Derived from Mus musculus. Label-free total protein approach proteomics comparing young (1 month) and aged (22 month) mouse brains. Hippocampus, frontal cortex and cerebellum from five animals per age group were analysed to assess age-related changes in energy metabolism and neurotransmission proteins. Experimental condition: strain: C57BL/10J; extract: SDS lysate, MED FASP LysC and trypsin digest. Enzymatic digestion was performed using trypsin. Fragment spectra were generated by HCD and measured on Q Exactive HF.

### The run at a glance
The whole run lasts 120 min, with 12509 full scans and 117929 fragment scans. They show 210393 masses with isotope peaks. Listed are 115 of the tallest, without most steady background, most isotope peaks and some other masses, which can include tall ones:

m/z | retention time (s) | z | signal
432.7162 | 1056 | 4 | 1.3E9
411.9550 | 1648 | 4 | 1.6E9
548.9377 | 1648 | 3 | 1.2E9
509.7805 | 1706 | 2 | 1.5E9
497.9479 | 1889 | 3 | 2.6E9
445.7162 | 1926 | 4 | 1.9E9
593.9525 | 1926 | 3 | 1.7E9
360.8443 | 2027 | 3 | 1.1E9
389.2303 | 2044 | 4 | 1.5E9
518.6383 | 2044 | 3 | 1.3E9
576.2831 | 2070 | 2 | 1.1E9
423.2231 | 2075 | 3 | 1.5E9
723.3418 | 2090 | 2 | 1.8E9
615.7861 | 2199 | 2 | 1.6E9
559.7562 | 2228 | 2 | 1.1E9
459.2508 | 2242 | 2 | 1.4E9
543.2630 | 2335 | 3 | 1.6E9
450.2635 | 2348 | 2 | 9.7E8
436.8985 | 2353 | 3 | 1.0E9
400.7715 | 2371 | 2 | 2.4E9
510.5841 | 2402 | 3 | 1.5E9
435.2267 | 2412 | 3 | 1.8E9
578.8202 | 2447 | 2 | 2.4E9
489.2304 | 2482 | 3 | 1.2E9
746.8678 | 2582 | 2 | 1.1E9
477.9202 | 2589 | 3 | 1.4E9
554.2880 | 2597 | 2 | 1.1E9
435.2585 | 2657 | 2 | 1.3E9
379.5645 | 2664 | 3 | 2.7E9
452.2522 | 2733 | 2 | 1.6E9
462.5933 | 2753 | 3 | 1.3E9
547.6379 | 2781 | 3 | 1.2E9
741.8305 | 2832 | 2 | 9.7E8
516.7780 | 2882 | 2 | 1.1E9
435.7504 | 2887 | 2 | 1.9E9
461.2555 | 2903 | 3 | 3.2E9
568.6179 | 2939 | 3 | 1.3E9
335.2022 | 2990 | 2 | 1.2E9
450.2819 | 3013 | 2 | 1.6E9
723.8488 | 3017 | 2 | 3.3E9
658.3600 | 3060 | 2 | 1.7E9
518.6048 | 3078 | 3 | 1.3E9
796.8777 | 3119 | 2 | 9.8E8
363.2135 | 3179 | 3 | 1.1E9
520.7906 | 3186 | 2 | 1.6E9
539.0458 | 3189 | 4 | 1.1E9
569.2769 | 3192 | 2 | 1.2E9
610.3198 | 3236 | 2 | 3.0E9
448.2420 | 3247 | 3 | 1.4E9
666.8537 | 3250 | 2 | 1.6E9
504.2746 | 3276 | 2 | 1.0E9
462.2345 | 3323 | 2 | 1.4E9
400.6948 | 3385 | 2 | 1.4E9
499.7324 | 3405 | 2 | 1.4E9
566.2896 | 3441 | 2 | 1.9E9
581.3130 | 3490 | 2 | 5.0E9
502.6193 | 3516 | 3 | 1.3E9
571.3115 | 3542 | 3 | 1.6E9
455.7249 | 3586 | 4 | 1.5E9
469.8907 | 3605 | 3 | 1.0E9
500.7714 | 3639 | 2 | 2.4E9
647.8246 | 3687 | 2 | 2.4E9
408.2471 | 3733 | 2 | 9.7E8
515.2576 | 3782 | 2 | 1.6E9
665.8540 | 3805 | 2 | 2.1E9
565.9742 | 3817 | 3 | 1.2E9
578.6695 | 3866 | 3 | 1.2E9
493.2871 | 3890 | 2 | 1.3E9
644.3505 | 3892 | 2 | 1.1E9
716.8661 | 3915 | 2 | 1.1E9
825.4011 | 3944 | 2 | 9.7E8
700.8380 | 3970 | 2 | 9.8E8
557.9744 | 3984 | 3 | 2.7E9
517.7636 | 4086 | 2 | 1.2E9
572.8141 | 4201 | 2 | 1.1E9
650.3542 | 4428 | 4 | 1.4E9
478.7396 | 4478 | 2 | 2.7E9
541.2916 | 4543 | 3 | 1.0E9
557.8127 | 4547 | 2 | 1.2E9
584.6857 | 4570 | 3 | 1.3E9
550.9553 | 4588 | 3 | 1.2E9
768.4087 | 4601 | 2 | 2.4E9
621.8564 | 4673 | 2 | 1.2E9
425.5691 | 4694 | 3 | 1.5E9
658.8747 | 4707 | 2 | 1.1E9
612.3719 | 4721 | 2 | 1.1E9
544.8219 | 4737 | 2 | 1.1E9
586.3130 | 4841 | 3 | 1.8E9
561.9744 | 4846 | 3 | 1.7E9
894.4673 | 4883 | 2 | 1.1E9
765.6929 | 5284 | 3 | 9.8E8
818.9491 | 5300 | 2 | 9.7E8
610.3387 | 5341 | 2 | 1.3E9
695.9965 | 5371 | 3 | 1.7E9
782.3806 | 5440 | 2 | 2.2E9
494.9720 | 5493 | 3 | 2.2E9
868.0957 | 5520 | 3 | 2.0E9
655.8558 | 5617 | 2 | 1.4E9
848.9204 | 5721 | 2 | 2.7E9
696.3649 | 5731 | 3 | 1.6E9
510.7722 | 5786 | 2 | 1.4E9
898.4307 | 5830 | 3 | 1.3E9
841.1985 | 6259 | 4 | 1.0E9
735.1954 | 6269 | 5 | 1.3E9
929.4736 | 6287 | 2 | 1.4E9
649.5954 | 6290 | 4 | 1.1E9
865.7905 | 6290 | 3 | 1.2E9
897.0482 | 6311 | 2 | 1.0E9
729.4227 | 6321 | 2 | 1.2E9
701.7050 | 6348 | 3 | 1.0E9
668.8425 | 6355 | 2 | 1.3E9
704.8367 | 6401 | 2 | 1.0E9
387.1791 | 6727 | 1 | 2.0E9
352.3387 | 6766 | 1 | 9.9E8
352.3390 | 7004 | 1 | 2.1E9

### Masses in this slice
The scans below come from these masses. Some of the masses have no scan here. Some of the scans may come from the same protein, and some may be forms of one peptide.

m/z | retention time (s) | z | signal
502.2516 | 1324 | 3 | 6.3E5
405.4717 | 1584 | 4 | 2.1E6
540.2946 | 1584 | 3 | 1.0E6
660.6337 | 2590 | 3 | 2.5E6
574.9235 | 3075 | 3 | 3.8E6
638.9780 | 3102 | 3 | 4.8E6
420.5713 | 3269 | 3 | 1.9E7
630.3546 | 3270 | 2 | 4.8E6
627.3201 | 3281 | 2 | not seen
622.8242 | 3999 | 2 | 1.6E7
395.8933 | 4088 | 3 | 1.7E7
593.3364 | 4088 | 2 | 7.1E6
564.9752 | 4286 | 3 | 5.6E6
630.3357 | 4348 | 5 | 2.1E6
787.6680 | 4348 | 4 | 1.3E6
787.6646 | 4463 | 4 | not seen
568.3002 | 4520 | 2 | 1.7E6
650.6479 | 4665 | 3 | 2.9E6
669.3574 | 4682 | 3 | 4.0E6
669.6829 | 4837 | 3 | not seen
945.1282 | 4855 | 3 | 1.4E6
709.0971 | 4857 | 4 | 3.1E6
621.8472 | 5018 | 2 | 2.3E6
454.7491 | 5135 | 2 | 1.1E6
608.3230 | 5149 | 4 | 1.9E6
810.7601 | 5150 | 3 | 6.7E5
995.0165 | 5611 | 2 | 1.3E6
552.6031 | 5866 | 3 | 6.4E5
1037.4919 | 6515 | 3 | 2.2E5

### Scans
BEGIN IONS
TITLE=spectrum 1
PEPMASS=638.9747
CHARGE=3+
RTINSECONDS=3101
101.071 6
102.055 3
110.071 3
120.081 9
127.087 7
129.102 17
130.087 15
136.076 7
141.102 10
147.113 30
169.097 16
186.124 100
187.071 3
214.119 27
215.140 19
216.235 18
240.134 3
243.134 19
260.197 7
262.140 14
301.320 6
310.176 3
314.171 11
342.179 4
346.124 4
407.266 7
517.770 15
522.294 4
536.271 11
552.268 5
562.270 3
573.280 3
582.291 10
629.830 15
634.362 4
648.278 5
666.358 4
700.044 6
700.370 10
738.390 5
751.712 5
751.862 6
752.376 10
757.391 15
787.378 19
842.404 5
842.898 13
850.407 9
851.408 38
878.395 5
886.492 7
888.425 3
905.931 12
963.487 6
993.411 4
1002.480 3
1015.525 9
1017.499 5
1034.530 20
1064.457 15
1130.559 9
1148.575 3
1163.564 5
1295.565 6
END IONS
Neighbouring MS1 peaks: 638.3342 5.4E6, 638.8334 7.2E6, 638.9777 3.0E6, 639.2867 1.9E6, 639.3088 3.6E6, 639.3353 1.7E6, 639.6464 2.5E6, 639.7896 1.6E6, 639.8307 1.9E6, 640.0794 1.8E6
Putative IDs:
1. NVQASRQESYTEDFIK (confidence 0.90)
Annotation: Imm-Q 101.07; Imm-E 102.06; Imm-F 120.08; y(1)-H2O 129.10; y(1)-NH3 130.09; Imm-Y 136.08; y(1) 147.11; a(2) 186.12; b(2) 214.12; y(2) 260.20; b(3) 342.18; TED internal 346.12; y(3) 407.27; y(4) 522.29; y(12)^2+ 751.86; y(6) 752.38; y(13)^2+ 787.38; y(14)-H2O^2+ 842.40; y(14)-NH3^2+ 842.90; y(14)^2+ 851.41; y(8) 1002.48

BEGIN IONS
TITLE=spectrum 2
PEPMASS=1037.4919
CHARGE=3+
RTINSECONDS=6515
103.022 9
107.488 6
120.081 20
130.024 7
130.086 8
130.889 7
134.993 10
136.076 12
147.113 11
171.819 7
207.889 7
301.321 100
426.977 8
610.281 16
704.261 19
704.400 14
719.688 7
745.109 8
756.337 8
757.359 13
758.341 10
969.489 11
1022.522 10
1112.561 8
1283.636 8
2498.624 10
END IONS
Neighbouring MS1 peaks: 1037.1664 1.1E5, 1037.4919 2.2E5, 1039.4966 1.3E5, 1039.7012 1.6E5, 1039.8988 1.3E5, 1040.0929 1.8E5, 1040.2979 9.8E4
Putative IDs: unassigned

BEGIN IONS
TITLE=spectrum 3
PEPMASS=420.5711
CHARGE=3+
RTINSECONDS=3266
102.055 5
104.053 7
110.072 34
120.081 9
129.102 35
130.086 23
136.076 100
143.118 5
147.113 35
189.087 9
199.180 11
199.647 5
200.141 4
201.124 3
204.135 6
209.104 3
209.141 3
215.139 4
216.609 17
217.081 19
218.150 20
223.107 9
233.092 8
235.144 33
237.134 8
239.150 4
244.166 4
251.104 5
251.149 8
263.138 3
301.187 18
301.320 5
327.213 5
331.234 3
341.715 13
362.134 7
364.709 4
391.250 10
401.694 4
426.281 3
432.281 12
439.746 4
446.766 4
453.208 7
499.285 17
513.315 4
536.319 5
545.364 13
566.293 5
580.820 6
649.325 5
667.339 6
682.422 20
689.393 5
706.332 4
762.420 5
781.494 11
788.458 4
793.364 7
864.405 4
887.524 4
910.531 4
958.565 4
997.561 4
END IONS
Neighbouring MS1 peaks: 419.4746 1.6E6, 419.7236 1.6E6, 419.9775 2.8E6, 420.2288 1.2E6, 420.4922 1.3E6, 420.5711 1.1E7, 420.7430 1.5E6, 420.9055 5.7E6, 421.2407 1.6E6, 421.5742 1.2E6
Putative IDs:
1. VYSEVHLTLAK (confidence 0.99)
Annotation: Imm-E 102.06; Imm-H 110.07; y(1)-H2O 129.10; y(1)-NH3 130.09; Imm-Y 136.08; y(1) 147.11; SE-CO internal 189.09; y(2)-H2O 200.14; y(2)-NH3 201.12; VH-CO internal 209.14; LT internal 215.14; SE internal 217.08; y(2) 218.15; YS-CO internal 223.11; YS-H2O internal 233.09; a(2) 235.14; VH internal 237.13; YS internal 251.10; HL internal 251.15; b(2) 263.14; y(3) 331.23; y(6)^2+ 341.72; y(7)^2+ 391.25; y(4) 432.28; y(8)-H2O^2+ 446.77; SEVH internal 453.21; y(9)^2+ 499.29; y(5) 545.36; y(10)^2+ 580.82; y(6) 682.42; y(7) 781.49; y(8) 910.53; y(9) 997.56

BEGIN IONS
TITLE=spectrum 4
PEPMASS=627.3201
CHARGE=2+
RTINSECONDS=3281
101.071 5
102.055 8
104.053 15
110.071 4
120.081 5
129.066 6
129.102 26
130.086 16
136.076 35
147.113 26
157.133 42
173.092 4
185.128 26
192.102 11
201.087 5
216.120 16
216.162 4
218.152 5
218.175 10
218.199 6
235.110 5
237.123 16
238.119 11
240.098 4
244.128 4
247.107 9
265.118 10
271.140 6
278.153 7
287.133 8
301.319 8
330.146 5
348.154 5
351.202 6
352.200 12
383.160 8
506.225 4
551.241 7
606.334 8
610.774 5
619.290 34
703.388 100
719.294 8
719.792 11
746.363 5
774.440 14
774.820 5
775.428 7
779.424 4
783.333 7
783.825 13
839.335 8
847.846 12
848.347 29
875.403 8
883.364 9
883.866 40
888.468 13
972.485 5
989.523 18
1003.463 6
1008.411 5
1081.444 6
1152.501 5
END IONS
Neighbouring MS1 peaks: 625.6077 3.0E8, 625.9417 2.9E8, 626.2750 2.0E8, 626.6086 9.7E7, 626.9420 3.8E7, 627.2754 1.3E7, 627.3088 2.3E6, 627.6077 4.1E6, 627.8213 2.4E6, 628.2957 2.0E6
Putative IDs:
1. YTTNAPGGFRVA (confidence 0.80)
Annotation: Imm-F 120.08; Imm-Y 136.08; a(2) 237.12; b(2)-H2O 247.11; b(2) 265.12; TNA internal 287.13; b(3)-H2O 348.15; y(7)^2+ 352.20; b(5) 551.24; y(6) 606.33; y(7) 703.39; y(8) 774.44; y(9) 888.47; y(10)-NH3 972.49; y(10) 989.52

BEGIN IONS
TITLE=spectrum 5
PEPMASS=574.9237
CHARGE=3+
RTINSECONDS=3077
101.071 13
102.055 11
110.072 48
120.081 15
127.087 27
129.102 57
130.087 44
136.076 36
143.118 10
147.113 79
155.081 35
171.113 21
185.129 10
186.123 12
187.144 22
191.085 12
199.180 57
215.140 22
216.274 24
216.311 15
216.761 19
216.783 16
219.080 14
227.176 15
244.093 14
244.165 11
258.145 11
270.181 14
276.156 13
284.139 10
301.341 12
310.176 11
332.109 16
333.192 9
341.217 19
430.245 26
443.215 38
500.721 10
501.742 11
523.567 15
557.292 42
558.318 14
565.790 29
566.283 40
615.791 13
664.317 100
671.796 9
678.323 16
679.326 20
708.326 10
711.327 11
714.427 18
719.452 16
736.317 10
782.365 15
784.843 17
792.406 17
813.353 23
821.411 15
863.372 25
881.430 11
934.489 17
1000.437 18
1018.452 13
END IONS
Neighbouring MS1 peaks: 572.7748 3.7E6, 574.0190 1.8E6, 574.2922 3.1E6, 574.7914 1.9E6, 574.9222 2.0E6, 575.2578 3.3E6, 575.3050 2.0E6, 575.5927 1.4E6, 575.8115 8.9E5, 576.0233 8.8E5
Putative IDs:
1. PGPEDNLHDQCSPWK (confidence 0.99)
Annotation: Imm-Q 101.07; Imm-E 102.06; Imm-H 110.07; a(2) 127.09; y(1)-H2O 129.10; y(1)-NH3 130.09; y(1) 147.11; b(2) 155.08; y(2) 333.19; y(3) 430.25; y(8)^2+ 500.72; y(13)^3+ 523.57; y(11)^2+ 671.80; y(12)^2+ 736.32; y(13)^2+ 784.84; y(14)^2+ 813.35; y(7) 863.37; y(8) 1000.44

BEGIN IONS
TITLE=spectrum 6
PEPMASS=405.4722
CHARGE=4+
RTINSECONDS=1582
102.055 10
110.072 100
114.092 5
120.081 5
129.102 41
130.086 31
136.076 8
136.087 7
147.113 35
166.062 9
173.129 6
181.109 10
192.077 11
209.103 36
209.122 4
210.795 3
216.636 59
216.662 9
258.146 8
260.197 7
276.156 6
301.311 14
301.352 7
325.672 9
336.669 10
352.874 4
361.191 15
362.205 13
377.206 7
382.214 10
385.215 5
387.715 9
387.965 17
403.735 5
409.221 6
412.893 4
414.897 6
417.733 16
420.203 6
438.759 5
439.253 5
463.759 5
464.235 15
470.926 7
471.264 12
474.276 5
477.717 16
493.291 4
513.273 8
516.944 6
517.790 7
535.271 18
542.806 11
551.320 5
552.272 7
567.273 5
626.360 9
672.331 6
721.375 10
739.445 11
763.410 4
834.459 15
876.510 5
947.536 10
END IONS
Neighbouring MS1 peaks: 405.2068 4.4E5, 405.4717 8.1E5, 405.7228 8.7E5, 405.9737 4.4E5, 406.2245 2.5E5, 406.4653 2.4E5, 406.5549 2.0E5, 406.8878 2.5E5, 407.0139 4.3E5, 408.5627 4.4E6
Putative IDs:
1. AHIRQDLIHASTEK (confidence 0.99)
Annotation: Imm-E 102.06; Imm-H 110.07; y(1)-H2O 129.10; y(1)-NH3 130.09; y(1) 147.11; a(2) 181.11; b(2) 209.10; y(2)-H2O 258.15; y(2) 276.16; y(6)^2+ 336.67; b(6)^2+ 361.19; b(9)^3+ 362.21; y(3) 377.21; y(13)^4+ 387.72; y(13)^4+ iso1 387.97; b(7)-NH3^2+ 409.22; b(11)^3+ 414.90; b(7)^2+ 417.73; y(4) 464.24; y(12)^3+ 470.93; y(12)^3+ iso1 471.26; b(8)^2+ 474.28; y(5) 535.27; b(9)^2+ 542.81; y(6) 672.33; b(6) 721.38; b(7) 834.46; b(8) 947.54

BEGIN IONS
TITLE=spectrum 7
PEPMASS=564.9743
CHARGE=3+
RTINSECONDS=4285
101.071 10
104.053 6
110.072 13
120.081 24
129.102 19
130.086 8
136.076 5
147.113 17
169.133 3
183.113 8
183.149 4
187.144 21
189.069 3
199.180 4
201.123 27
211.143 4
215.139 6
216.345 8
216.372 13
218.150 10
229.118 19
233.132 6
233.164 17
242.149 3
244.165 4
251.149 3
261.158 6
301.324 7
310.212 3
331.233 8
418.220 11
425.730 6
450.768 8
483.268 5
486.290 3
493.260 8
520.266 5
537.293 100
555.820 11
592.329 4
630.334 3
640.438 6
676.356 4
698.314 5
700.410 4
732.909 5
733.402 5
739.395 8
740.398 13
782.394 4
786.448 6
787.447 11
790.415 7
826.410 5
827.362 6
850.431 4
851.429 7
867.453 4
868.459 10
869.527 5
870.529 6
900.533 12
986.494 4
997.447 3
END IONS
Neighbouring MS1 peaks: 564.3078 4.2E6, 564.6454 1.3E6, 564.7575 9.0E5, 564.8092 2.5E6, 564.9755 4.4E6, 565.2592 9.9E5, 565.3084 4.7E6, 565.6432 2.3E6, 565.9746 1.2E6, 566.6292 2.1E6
Putative IDs:
1. IDICNHQGATPLVLAK (confidence 0.90)
Annotation: Imm-Q 101.07; Imm-H 110.07; y(1)-H2O 129.10; y(1)-NH3 130.09; y(1) 147.11; a(2) 201.12; y(2) 218.15; b(2) 229.12; PLV internal 310.21; y(3) 331.23; y(6) 640.44; y(13)^2+ 676.36; y(14)^2+ 732.91; y(15)^2+ 790.42
Probable second peptide in the scan: FLQFVTGTSK/2 at m/z 564.31, with b(2) 261.16; y(5) 493.26; y(6) 592.33; y(7) 739.40; y(8) 867.45

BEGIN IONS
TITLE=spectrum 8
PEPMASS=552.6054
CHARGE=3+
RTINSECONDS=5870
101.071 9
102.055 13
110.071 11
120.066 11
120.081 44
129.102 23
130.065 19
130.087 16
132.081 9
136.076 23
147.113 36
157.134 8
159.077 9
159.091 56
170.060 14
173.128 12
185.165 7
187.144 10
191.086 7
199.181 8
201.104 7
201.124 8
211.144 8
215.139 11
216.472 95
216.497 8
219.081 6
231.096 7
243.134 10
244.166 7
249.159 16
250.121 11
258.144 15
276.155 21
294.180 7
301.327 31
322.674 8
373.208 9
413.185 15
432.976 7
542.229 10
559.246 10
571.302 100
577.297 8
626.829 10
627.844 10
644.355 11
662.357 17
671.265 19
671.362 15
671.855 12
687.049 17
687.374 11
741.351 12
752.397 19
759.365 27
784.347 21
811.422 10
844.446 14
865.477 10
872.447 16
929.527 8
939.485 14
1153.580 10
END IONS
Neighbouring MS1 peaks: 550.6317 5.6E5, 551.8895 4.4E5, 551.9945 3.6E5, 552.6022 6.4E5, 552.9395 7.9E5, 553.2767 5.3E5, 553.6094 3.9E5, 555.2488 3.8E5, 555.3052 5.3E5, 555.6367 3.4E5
Putative IDs:
1. DTDRALSLLEEYCK (confidence 0.99)
Annotation: Imm-E 102.06; y(1)-H2O 129.10; y(1)-NH3 130.09; Imm-Y 136.08; y(1) 147.11; y(2) 250.12; y(3) 413.19; y(4) 542.23; b(5) 559.25; y(5) 671.27; b(7)-H2O 741.35; b(7) 759.37; y(6) 784.35; a(8) 844.45; b(8) 872.45

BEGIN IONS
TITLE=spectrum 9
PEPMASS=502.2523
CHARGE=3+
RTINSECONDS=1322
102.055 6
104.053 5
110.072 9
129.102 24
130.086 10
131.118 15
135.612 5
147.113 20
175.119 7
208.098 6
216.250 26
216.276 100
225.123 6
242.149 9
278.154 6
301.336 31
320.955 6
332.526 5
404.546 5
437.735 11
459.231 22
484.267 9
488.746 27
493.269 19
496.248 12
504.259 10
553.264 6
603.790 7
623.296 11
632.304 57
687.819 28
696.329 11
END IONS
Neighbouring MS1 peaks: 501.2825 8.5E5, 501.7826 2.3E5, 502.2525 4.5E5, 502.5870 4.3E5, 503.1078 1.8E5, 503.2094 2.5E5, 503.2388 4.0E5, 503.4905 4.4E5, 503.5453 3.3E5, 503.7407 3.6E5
Putative IDs:
1. LQGTEPRPSSSSMK (confidence 0.99)
Annotation: Imm-E 102.06; Imm-M 104.05; y(1)-H2O 129.10; y(1)-NH3 130.09; y(1) 147.11; b(2)-NH3 225.12; b(2) 242.15; y(2) 278.15; y(9)^2+ 488.75; precursor-H2O^3+ 496.25; y(10)^2+ 553.26; y(11)^2+ 603.79; y(12)-H2O^2+ 623.30; y(12)^2+ 632.30; y(13)-NH3^2+ 687.82; y(13)^2+ 696.33

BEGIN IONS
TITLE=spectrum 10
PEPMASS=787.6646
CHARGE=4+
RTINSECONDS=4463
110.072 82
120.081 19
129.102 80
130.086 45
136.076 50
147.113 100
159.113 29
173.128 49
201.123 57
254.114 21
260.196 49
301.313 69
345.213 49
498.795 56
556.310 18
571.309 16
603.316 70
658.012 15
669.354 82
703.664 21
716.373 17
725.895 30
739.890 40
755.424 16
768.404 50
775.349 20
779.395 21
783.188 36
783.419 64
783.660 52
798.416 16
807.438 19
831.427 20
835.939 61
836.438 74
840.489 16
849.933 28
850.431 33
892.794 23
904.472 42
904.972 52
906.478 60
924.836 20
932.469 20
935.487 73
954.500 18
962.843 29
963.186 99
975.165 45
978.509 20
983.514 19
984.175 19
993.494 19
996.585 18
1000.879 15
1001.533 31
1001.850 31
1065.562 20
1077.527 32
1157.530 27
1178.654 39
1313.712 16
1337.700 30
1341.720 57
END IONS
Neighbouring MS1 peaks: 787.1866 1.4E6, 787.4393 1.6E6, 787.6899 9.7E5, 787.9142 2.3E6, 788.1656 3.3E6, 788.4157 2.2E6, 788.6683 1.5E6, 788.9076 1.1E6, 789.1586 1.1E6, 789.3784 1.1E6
Putative IDs:
1. SLSPARTPPASLYHGYLPENGVLRPEPTK (confidence 0.90)
Annotation: Imm-H 110.07; y(1)-H2O 129.10; y(1)-NH3 130.09; Imm-Y 136.08; y(1) 147.11; a(2) 173.13; b(2) 201.12; y(3) 345.21; y(9)^2+ 498.80; y(5) 571.31; b(14)^2+ 739.89; b(15)^2+ 768.40; precursor-NH3^4+ 783.42; y(7) 840.49; b(16)^2+ 849.93; b(16)^2+ iso1 850.43; b(17)^2+ 906.48; y(9) 996.59; b(11) 1065.56; b(12) 1178.65; b(25)^2+ 1337.70; b(13) 1341.72

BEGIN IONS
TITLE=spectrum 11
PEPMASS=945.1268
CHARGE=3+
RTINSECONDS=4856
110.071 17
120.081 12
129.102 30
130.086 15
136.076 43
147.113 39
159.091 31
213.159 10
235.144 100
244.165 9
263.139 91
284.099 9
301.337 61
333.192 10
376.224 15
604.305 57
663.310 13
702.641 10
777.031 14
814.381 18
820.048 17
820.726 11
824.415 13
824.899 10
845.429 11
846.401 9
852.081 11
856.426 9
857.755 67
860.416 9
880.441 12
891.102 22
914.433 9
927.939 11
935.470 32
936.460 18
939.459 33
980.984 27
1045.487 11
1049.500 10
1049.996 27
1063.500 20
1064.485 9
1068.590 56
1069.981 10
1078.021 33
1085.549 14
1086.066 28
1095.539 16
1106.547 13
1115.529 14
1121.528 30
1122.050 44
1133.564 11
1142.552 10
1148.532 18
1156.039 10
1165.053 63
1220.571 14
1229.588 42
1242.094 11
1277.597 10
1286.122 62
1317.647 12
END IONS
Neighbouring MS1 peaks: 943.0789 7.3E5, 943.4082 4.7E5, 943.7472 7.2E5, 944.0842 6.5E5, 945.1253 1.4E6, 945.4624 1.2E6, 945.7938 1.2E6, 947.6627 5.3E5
Putative IDs:
1. YVIESSGHAELARCPSPTMSLPSSWK (confidence 0.99)
Annotation: Imm-H 110.07; y(1)-H2O 129.10; y(1)-NH3 130.09; Imm-Y 136.08; y(1) 147.11; Imm-W 159.09; VI internal 213.16; a(2) 235.14; b(2) 263.14; y(2) 333.19; b(3) 376.22; y(5) 604.31; y(23)^3+ 820.05; y(15)^2+ 824.42; y(8) 935.47; y(17)-H2O^2+ 936.46; precursor-NH3^3+ 939.46; y(18)^2+ 980.98; y(19)^2+ 1049.50; b(20)-H2O^2+ 1050.00; y(20)^2+ 1078.02; b(21)-H2O^2+ 1106.55; b(21)^2+ 1115.53; y(21)^2+ 1121.53; y(10) 1133.56; y(22)-H2O^2+ 1156.04; y(22)^2+ 1165.05; y(23)-H2O^2+ 1220.57; y(23)^2+ 1229.59; b(24)-H2O^2+ 1242.09; y(24)-NH3^2+ 1277.60; y(24)^2+ 1286.12; y(12) 1317.65

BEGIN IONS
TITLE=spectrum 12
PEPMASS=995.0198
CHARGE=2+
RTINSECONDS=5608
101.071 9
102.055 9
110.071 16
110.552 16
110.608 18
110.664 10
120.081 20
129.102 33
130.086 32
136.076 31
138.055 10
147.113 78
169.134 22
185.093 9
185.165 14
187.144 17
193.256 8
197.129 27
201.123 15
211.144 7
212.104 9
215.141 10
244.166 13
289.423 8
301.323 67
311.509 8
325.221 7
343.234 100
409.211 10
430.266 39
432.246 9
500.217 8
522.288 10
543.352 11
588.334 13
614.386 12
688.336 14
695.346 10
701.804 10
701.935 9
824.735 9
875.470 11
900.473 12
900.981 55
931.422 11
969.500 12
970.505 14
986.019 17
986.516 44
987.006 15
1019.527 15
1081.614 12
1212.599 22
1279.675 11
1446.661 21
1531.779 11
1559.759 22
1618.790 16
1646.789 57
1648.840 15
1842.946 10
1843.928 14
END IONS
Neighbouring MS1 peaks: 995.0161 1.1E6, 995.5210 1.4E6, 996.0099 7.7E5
Putative IDs:
1. [-17.0265]-QQPYQMRPSLYALSPVK (confidence 0.99)
Annotation: Imm-Q 101.07; y(1)-H2O 129.10; y(1)-NH3 130.09; Imm-Y 136.08; y(1) 147.11; PV-CO internal 169.13; PS internal 185.09; PV internal 197.13; SL internal 201.12; a(2) 212.10; y(3)-H2O 325.22; y(3) 343.23; y(4) 430.27; b(4) 500.22; y(5) 543.35; y(6) 614.39; b(11)^2+ 688.34; y(15)^2+ 875.47; precursor-H2O^2+ 986.02; precursor-NH3^2+ 986.52; b(10) 1212.60; b(12) 1446.66; a(13) 1531.78; b(13) 1559.76; b(14) 1646.79; b(16) 1842.95

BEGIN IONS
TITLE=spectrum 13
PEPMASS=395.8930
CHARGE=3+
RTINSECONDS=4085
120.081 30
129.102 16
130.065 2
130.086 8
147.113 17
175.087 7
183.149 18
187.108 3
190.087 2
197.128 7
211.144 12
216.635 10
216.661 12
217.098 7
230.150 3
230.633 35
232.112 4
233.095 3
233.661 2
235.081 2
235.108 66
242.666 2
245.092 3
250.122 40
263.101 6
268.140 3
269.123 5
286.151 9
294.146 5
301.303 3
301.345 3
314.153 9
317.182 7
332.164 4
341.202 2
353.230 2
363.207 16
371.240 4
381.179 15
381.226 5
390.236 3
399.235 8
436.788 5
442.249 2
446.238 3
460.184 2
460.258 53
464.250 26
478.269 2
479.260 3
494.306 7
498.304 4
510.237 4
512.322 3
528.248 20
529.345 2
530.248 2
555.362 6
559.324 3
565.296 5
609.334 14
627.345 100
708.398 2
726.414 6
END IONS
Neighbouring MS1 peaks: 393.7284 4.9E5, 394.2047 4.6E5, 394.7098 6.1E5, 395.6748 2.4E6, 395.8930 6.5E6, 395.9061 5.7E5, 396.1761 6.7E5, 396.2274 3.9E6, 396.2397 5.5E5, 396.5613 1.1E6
Putative IDs:
1. ERILDVPLCK (confidence 0.99)
Annotation: y(1)-H2O 129.10; y(1)-NH3 130.09; y(1) 147.11; PL-CO internal 183.15; VP internal 197.13; PL internal 211.14; y(4)^2+ 230.63; y(2)-H2O 232.11; y(2)-NH3 233.10; y(2) 250.12; b(2)-H2O 268.14; b(2)-NH3 269.12; b(2) 286.15; PLC internal 314.15; y(3) 363.21; a(3) 371.24; b(3)-H2O 381.23; b(3) 399.24; y(8)-NH3^2+ 442.25; y(4) 460.26; b(4)-H2O 494.31; RILD internal 498.30; b(4) 512.32; y(5) 559.32; b(5)-H2O 609.33; b(5) 627.35; b(6)-H2O 708.40; b(6) 726.41

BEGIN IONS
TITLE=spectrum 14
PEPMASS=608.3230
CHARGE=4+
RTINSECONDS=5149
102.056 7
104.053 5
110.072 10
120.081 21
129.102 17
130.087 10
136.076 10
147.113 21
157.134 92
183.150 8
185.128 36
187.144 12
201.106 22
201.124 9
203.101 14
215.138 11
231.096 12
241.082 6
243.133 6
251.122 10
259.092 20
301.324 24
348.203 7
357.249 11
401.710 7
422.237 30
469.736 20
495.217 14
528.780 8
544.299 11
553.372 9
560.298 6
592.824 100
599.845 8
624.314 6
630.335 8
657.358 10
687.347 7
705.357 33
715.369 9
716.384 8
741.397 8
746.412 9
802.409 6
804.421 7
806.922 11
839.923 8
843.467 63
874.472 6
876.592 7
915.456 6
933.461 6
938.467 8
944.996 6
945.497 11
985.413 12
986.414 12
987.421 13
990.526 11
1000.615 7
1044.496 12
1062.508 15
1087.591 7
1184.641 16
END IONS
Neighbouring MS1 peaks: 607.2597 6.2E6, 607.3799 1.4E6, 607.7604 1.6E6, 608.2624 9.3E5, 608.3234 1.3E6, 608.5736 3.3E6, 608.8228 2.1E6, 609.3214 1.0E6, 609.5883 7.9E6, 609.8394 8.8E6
Putative IDs:
1. ALEEVPIHIEDPPFPSVRQEK (confidence 0.90)
Annotation: Imm-E 102.06; Imm-H 110.07; Imm-F 120.08; y(1)-H2O 129.10; y(1)-NH3 130.09; y(1) 147.11; a(2) 157.13; b(2) 185.13; LE-CO internal 215.14; EE-CO internal 231.10; EE-H2O internal 241.08; LE internal 243.13; EE internal 259.09; PIH internal 348.20; y(7)^2+ 422.24; HIED internal 495.22; y(9)^2+ 544.30; y(10)^2+ 592.82; y(16)^3+ 630.34; PIHIED internal 705.36; y(6) 746.41; y(14)^2+ 839.92; y(7) 843.47; y(16)^2+ 945.00; y(16)^2+ iso1 945.50; y(8) 990.53; y(9) 1087.59; y(10) 1184.64

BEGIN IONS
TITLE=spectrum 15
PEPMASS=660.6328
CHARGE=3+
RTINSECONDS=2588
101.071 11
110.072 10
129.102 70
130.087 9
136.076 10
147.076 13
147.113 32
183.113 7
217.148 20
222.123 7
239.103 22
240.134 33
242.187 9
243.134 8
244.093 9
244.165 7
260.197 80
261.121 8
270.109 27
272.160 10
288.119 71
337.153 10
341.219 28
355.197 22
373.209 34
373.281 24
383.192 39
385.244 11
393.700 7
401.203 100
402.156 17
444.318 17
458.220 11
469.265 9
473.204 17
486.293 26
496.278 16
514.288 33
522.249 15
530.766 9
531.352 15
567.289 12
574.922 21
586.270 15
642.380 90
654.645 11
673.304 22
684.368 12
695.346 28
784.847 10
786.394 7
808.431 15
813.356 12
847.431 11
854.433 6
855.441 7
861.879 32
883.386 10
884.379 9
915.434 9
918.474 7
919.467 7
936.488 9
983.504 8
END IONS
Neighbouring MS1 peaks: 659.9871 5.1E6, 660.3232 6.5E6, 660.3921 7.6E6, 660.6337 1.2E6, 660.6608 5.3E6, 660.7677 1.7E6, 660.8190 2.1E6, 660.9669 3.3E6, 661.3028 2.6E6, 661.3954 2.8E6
Against scan 5, this peptide measures about 257.13 Da heavier. Recurring here: scan 5's y(1), y(13)^2+ and y(14)^2+.
Putative IDs:
1. EKPGPEDNLHDQCSPWK (confidence 0.90)
Annotation: Imm-Q 101.07; Imm-H 110.07; y(1)-H2O 129.10; y(1)-NH3 130.09; y(1) 147.11; b(2)-H2O 240.13; b(3) 355.20; y(15)^3+ 574.92; y(13)^2+ 784.85; y(14)^2+ 813.36; y(15)^2+ 861.88

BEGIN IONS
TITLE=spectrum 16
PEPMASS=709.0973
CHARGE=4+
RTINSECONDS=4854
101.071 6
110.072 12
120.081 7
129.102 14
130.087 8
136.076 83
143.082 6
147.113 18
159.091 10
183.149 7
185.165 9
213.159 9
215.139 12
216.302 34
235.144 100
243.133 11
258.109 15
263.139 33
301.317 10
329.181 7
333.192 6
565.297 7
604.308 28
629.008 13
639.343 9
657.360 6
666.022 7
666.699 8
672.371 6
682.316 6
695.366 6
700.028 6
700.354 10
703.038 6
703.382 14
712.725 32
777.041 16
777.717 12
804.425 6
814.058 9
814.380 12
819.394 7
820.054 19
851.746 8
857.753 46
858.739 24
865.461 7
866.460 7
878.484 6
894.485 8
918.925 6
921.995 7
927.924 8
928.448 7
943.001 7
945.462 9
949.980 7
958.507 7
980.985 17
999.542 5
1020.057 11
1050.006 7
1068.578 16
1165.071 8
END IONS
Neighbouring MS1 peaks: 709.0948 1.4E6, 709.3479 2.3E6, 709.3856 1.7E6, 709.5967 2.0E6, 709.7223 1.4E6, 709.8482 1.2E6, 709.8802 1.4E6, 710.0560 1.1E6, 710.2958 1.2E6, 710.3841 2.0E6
Same neutral mass as scan 11, in a different charge state and at about the same time. The peaks in common include that scan's b(2), y(1), y(2), y(5), y(18)^2+ and y(23)^3+.
Putative IDs:
1. YVIESSGHAELARCPSPTMSLPSSWK (confidence 0.90)
Annotation: Imm-H 110.07; y(1)-H2O 129.10; y(1)-NH3 130.09; Imm-Y 136.08; y(1) 147.11; Imm-W 159.09; VI-CO internal 185.17; VI internal 213.16; IE-CO internal 215.14; a(2) 235.14; IE internal 243.13; b(2) 263.14; y(2) 333.19; y(5) 604.31; y(22)^3+ 777.04; y(7) 804.43; y(23)^3+ 820.05; y(24)^3+ 857.75; y(17)^2+ 945.46; y(18)^2+ 980.99

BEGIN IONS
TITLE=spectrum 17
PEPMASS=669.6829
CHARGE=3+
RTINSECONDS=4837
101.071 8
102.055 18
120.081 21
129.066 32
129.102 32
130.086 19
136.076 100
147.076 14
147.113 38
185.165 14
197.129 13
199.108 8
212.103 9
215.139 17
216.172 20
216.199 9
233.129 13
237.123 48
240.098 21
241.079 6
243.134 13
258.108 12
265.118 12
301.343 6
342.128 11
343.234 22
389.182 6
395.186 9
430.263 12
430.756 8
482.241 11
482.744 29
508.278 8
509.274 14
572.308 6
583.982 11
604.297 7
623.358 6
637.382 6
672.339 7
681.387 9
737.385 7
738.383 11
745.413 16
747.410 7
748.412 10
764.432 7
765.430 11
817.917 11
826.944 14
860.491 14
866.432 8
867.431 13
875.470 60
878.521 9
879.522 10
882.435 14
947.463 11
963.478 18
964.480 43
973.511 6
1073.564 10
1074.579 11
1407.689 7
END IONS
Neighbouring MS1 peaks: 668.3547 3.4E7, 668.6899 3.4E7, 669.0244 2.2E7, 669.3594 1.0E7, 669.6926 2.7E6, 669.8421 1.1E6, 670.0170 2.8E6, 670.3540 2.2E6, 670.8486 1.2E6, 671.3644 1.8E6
Against scan 12, this peptide measures about 18.00 Da heavier. The peaks in common include scan 12's y(1), y(3), y(4) and y(15)^2+.
Putative IDs:
1. Q[+0.9840]QPYQMRPSLYALSPVK (confidence 0.50)
2. QQ[+0.9840]PYQMRPSLYALSPVK (confidence 0.35)
Annotation for the leading candidate: Imm-Q 101.07; a(1) 102.06; y(1)-H2O 129.10; y(1)-NH3 130.09; Imm-Y 136.08; y(1) 147.11; b(2)-H2O 240.10; b(2)-NH3 241.08; b(2) 258.11; y(3) 343.23; QPY internal 389.18; y(4) 430.26; y(15)^3+ 583.98; y(12)^2+ 681.39; y(13)^2+ 745.41; y(14)^2+ 826.94; y(15)^2+ 875.47

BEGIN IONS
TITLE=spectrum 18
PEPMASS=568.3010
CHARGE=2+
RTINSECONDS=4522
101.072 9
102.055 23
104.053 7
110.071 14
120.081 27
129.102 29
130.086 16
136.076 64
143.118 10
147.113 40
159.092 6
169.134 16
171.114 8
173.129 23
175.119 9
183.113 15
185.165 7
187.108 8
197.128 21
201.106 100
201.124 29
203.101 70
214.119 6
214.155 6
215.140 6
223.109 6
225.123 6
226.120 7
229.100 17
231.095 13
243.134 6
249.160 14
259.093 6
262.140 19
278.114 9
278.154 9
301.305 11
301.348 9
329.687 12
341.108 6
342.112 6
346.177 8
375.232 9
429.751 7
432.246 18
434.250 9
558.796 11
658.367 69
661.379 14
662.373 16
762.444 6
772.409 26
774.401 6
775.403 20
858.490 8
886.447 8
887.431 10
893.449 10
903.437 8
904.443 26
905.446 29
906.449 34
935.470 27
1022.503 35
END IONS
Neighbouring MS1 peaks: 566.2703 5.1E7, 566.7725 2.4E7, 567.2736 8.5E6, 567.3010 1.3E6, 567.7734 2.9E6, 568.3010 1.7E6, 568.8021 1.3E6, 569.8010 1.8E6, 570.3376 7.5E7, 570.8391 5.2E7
Putative IDs:
1. ISYNPWSLR (confidence 0.99)
Annotation: Imm-Y 136.08; Imm-W 159.09; a(2) 173.13; y(1) 175.12; b(2)-H2O 183.11; b(2) 201.12; y(5)^2+ 329.69; b(3)-H2O 346.18; y(3) 375.23; y(5) 658.37; y(6) 772.41; y(7) 935.47; y(8) 1022.50

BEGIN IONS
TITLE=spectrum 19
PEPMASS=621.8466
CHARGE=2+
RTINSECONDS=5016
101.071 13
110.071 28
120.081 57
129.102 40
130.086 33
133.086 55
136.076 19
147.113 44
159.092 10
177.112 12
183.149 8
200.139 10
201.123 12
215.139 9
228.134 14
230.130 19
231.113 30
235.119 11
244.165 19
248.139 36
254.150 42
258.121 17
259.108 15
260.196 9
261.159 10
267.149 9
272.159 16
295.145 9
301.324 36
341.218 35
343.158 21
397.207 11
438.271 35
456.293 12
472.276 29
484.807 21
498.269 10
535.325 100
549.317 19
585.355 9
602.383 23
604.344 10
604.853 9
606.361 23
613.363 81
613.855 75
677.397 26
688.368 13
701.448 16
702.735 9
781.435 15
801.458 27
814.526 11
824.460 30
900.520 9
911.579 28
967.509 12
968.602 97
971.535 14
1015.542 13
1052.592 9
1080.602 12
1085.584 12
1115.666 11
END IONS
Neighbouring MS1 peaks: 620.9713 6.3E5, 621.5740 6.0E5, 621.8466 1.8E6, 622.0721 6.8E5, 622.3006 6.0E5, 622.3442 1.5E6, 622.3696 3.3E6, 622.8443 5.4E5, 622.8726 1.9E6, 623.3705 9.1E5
Putative IDs:
1. ASLFFAAPPPPK (confidence 0.99)
Annotation: Imm-F 120.08; y(1)-H2O 129.10; y(1)-NH3 130.09; y(1) 147.11; y(2) 244.17; b(3)-H2O 254.15; b(3) 272.16; y(3) 341.22; y(4) 438.27; y(5) 535.33; y(6) 606.36; y(7) 677.40; y(8) 824.46; y(9) 971.54
Probable second peptide in the scan: QFGPLVRWLK/2 at m/z 622.37, with y(2) 260.20; y(5) 701.45; y(6) 814.53; y(7) 911.58; y(8) 968.60; y(9) 1115.67

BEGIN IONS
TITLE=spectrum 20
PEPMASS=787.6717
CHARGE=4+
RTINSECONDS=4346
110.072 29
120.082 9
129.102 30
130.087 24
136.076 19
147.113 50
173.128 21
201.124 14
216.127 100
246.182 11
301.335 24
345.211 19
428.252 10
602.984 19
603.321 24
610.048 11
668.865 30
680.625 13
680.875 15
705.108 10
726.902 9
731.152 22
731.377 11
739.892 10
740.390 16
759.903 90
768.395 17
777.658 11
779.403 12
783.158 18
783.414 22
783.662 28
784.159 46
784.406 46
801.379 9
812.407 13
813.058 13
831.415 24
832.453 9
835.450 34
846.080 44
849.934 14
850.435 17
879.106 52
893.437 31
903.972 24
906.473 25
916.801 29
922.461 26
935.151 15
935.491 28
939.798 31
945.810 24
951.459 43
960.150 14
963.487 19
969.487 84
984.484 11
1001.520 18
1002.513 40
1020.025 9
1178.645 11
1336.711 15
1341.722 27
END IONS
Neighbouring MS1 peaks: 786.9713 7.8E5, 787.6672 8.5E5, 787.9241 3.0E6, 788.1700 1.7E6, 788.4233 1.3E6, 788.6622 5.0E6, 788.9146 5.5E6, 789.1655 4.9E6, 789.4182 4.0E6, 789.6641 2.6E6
Same precursor as scan 10, but 2 min earlier. Shared peaks include scan 10's b(12), b(13), b(14)^2+, b(15)^2+, b(16)^2+, b(17)^2+, y(1) and y(3).
Putative IDs:
1. SLSPARTPPASLYHGYLPENGVLRPEPTK (confidence 0.90)
Annotation: Imm-H 110.07; y(1)-H2O 129.10; y(1)-NH3 130.09; Imm-Y 136.08; y(1) 147.11; a(2) 173.13; b(2) 201.12; y(3) 345.21; y(16)^3+ 602.98; y(16)^3+ iso1 603.32; y(12)^2+ 668.87; b(14)-NH3^2+ 731.38; b(14)^2+ 739.89; b(14)^2+ iso1 740.39; b(15)-NH3^2+ 759.90; b(15)^2+ 768.40; precursor-H2O^4+ 783.16; precursor-NH3^4+ 783.41; precursor-NH3^4+ iso1 783.66; y(15)^2+ 835.45; b(16)^2+ 849.93; b(16)^2+ iso1 850.44; y(16)^2+ 903.97; b(17)^2+ 906.47; b(26)^3+ 935.15; b(26)^3+ iso1 935.49; b(12) 1178.65; y(12) 1336.71; b(13) 1341.72

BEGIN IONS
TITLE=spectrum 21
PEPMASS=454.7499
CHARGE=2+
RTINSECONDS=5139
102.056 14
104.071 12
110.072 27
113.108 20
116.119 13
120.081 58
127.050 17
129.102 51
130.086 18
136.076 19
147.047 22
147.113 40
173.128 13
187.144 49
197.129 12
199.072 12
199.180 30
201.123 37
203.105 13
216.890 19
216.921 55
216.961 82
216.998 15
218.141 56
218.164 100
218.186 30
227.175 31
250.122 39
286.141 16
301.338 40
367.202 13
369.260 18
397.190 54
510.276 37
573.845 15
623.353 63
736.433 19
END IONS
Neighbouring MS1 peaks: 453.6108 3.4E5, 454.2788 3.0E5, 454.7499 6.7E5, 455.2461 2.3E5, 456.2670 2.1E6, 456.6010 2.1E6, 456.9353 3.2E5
Putative IDs:
1. GDILLFCK (confidence 0.99)
Annotation: Imm-F 120.08; y(1)-H2O 129.10; y(1)-NH3 130.09; y(1) 147.11; y(2) 250.12; b(3) 286.14; y(3) 397.19; y(4) 510.28; y(5) 623.35; y(6) 736.43

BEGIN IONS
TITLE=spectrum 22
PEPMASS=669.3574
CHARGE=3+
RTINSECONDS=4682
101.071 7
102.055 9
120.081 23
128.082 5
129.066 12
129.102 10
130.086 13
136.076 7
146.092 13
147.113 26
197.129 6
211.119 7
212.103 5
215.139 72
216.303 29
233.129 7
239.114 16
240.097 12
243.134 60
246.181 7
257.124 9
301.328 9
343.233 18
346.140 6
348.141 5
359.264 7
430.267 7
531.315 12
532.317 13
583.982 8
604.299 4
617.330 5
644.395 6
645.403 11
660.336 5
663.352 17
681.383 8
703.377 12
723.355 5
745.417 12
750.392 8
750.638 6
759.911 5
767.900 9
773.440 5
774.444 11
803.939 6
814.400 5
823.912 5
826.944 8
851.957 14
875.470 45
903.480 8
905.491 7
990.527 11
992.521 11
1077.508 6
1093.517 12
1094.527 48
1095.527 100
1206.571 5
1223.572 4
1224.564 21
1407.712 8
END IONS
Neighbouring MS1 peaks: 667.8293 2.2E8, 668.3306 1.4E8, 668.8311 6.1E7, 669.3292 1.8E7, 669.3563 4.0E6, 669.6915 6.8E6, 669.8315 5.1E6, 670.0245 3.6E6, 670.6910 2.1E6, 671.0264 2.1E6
Compared with scan 12, the neutral mass is about 17.03 Da heavier. Shared peaks include that scan's y(1), y(3), y(4) and y(15)^2+.
Putative IDs:
1. QQPYQMRPSLYALSPVK (confidence 0.99)
Annotation: a(1) 101.07; y(1)-H2O 129.10; y(1)-NH3 130.09; Imm-Y 136.08; y(1) 147.11; b(2)-H2O 239.11; b(2)-NH3 240.10; y(2) 246.18; b(2) 257.12; y(3) 343.23; y(4) 430.27; y(15)^3+ 583.98; precursor-H2O^3+ 663.35; y(12)^2+ 681.38; b(12)-H2O^2+ 723.36; y(13)^2+ 745.42; y(14)^2+ 826.94; y(15)^2+ 875.47

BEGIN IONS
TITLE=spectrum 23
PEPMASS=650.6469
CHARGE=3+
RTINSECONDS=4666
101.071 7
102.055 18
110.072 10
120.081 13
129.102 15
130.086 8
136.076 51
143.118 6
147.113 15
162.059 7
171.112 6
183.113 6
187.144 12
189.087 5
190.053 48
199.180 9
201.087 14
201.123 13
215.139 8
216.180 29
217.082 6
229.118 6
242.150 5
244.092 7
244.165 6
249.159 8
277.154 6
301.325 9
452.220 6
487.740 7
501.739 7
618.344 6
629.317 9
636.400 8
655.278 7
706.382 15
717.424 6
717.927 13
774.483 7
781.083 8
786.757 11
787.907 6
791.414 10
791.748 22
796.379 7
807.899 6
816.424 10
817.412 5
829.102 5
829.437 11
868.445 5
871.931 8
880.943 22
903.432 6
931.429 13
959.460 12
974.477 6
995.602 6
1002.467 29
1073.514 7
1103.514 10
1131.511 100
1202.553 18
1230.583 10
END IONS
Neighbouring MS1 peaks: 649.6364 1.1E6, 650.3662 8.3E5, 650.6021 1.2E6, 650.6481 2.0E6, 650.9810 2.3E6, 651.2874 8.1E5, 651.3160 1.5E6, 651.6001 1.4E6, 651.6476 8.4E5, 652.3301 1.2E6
Putative IDs:
1. [+42.0106]-M[+15.9949]EGYSEEASLLRHLEK (confidence 0.90)
Annotation: Imm-E 102.06; Imm-H 110.07; y(1)-H2O 129.10; y(1)-NH3 130.09; Imm-Y 136.08; y(1) 147.11; a(1) 162.06; b(1) 190.05; precursor-CH4SO^3+ 629.32; y(12)^2+ 706.38; y(13)^2+ 787.91; y(14)^2+ 816.42; y(15)-H2O^2+ 871.93; y(15)^2+ 880.94; y(8) 995.60

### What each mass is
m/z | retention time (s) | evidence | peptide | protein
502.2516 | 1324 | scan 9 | LQGTEPRPSSSSMK | Klc4
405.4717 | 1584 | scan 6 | AHIRQDLIHASTEK | Carmil1
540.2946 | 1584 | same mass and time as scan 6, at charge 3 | AHIRQDLIHASTEK | Carmil1
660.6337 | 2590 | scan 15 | EKPGPEDNLHDQCSPWK | Folr1
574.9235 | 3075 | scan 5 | PGPEDNLHDQCSPWK | Folr1
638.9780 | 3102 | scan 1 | NVQASRQESYTEDFIK | Mrps9
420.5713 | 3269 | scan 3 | VYSEVHLTLAK | Synpo
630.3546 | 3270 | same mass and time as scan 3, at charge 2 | VYSEVHLTLAK | Synpo
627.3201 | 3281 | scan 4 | YTTNAPGGFRVA (uncertain) | Synpo, if the peptide is right
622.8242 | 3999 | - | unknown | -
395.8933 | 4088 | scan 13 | ERILDVPLCK | Folr1
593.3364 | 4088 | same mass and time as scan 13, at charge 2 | ERILDVPLCK | Folr1
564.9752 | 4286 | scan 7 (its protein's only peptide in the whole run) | IDICNHQGATPLVLAK | Ankrd46 (rests on one peptide)
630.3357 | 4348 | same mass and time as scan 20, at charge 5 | SLSPARTPPASLYHGYLPENGVLRPEPTK | Synpo
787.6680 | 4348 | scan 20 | SLSPARTPPASLYHGYLPENGVLRPEPTK | Synpo
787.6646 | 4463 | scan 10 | SLSPARTPPASLYHGYLPENGVLRPEPTK | Synpo
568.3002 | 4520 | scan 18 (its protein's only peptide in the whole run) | ISYNPWSLR | Ip6k1 (rests on one peptide)
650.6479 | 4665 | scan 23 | [+42.0106]-M[+15.9949]EGYSEEASLLRHLEK | Synpo
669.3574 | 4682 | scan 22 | QQPYQMRPSLYALSPVK | Synpo
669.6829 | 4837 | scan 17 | Q[+0.9840]QPYQMRPSLYALSPVK (uncertain) | Synpo
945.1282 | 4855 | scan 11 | YVIESSGHAELARCPSPTMSLPSSWK | Synpo
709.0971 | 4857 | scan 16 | YVIESSGHAELARCPSPTMSLPSSWK | Synpo
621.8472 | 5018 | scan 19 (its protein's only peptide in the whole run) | ASLFFAAPPPPK | Shank3 (or a close relative) (rests on one peptide)
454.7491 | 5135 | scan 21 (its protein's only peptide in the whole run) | GDILLFCK | Atp11c (rests on one peptide)
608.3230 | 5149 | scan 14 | ALEEVPIHIEDPPFPSVRQEK | Carmil1
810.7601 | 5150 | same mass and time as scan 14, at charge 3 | ALEEVPIHIEDPPFPSVRQEK | Carmil1
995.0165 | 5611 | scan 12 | [-17.0265]-QQPYQMRPSLYALSPVK | Synpo
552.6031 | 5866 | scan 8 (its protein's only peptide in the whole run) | DTDRALSLLEEYCK | Dlg2 (rests on one peptide)
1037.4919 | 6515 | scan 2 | unknown | -

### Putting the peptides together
- Scans 3, 10, 11, 12, 16, 17, 20, 22 and 23: 5 peptides of Synaptopodin (Synpo, Q8CC35). These scans cover residues 240-255, 453-463, 725-750 and 763-808 of its 929 residues. Scan 4 may belong here too.
- Scans 5, 13 and 15: 3 peptides of Folate receptor alpha (Folr1, P35846). These scans cover residues 43-59 and 125-134 of its 255 residues.
- Scans 6 and 14: 2 peptides of F-actin-uncapping protein LRRC16A (Carmil1, Q6EDY6). These scans cover residues 801-814 and 949-969 of its 1374 residues.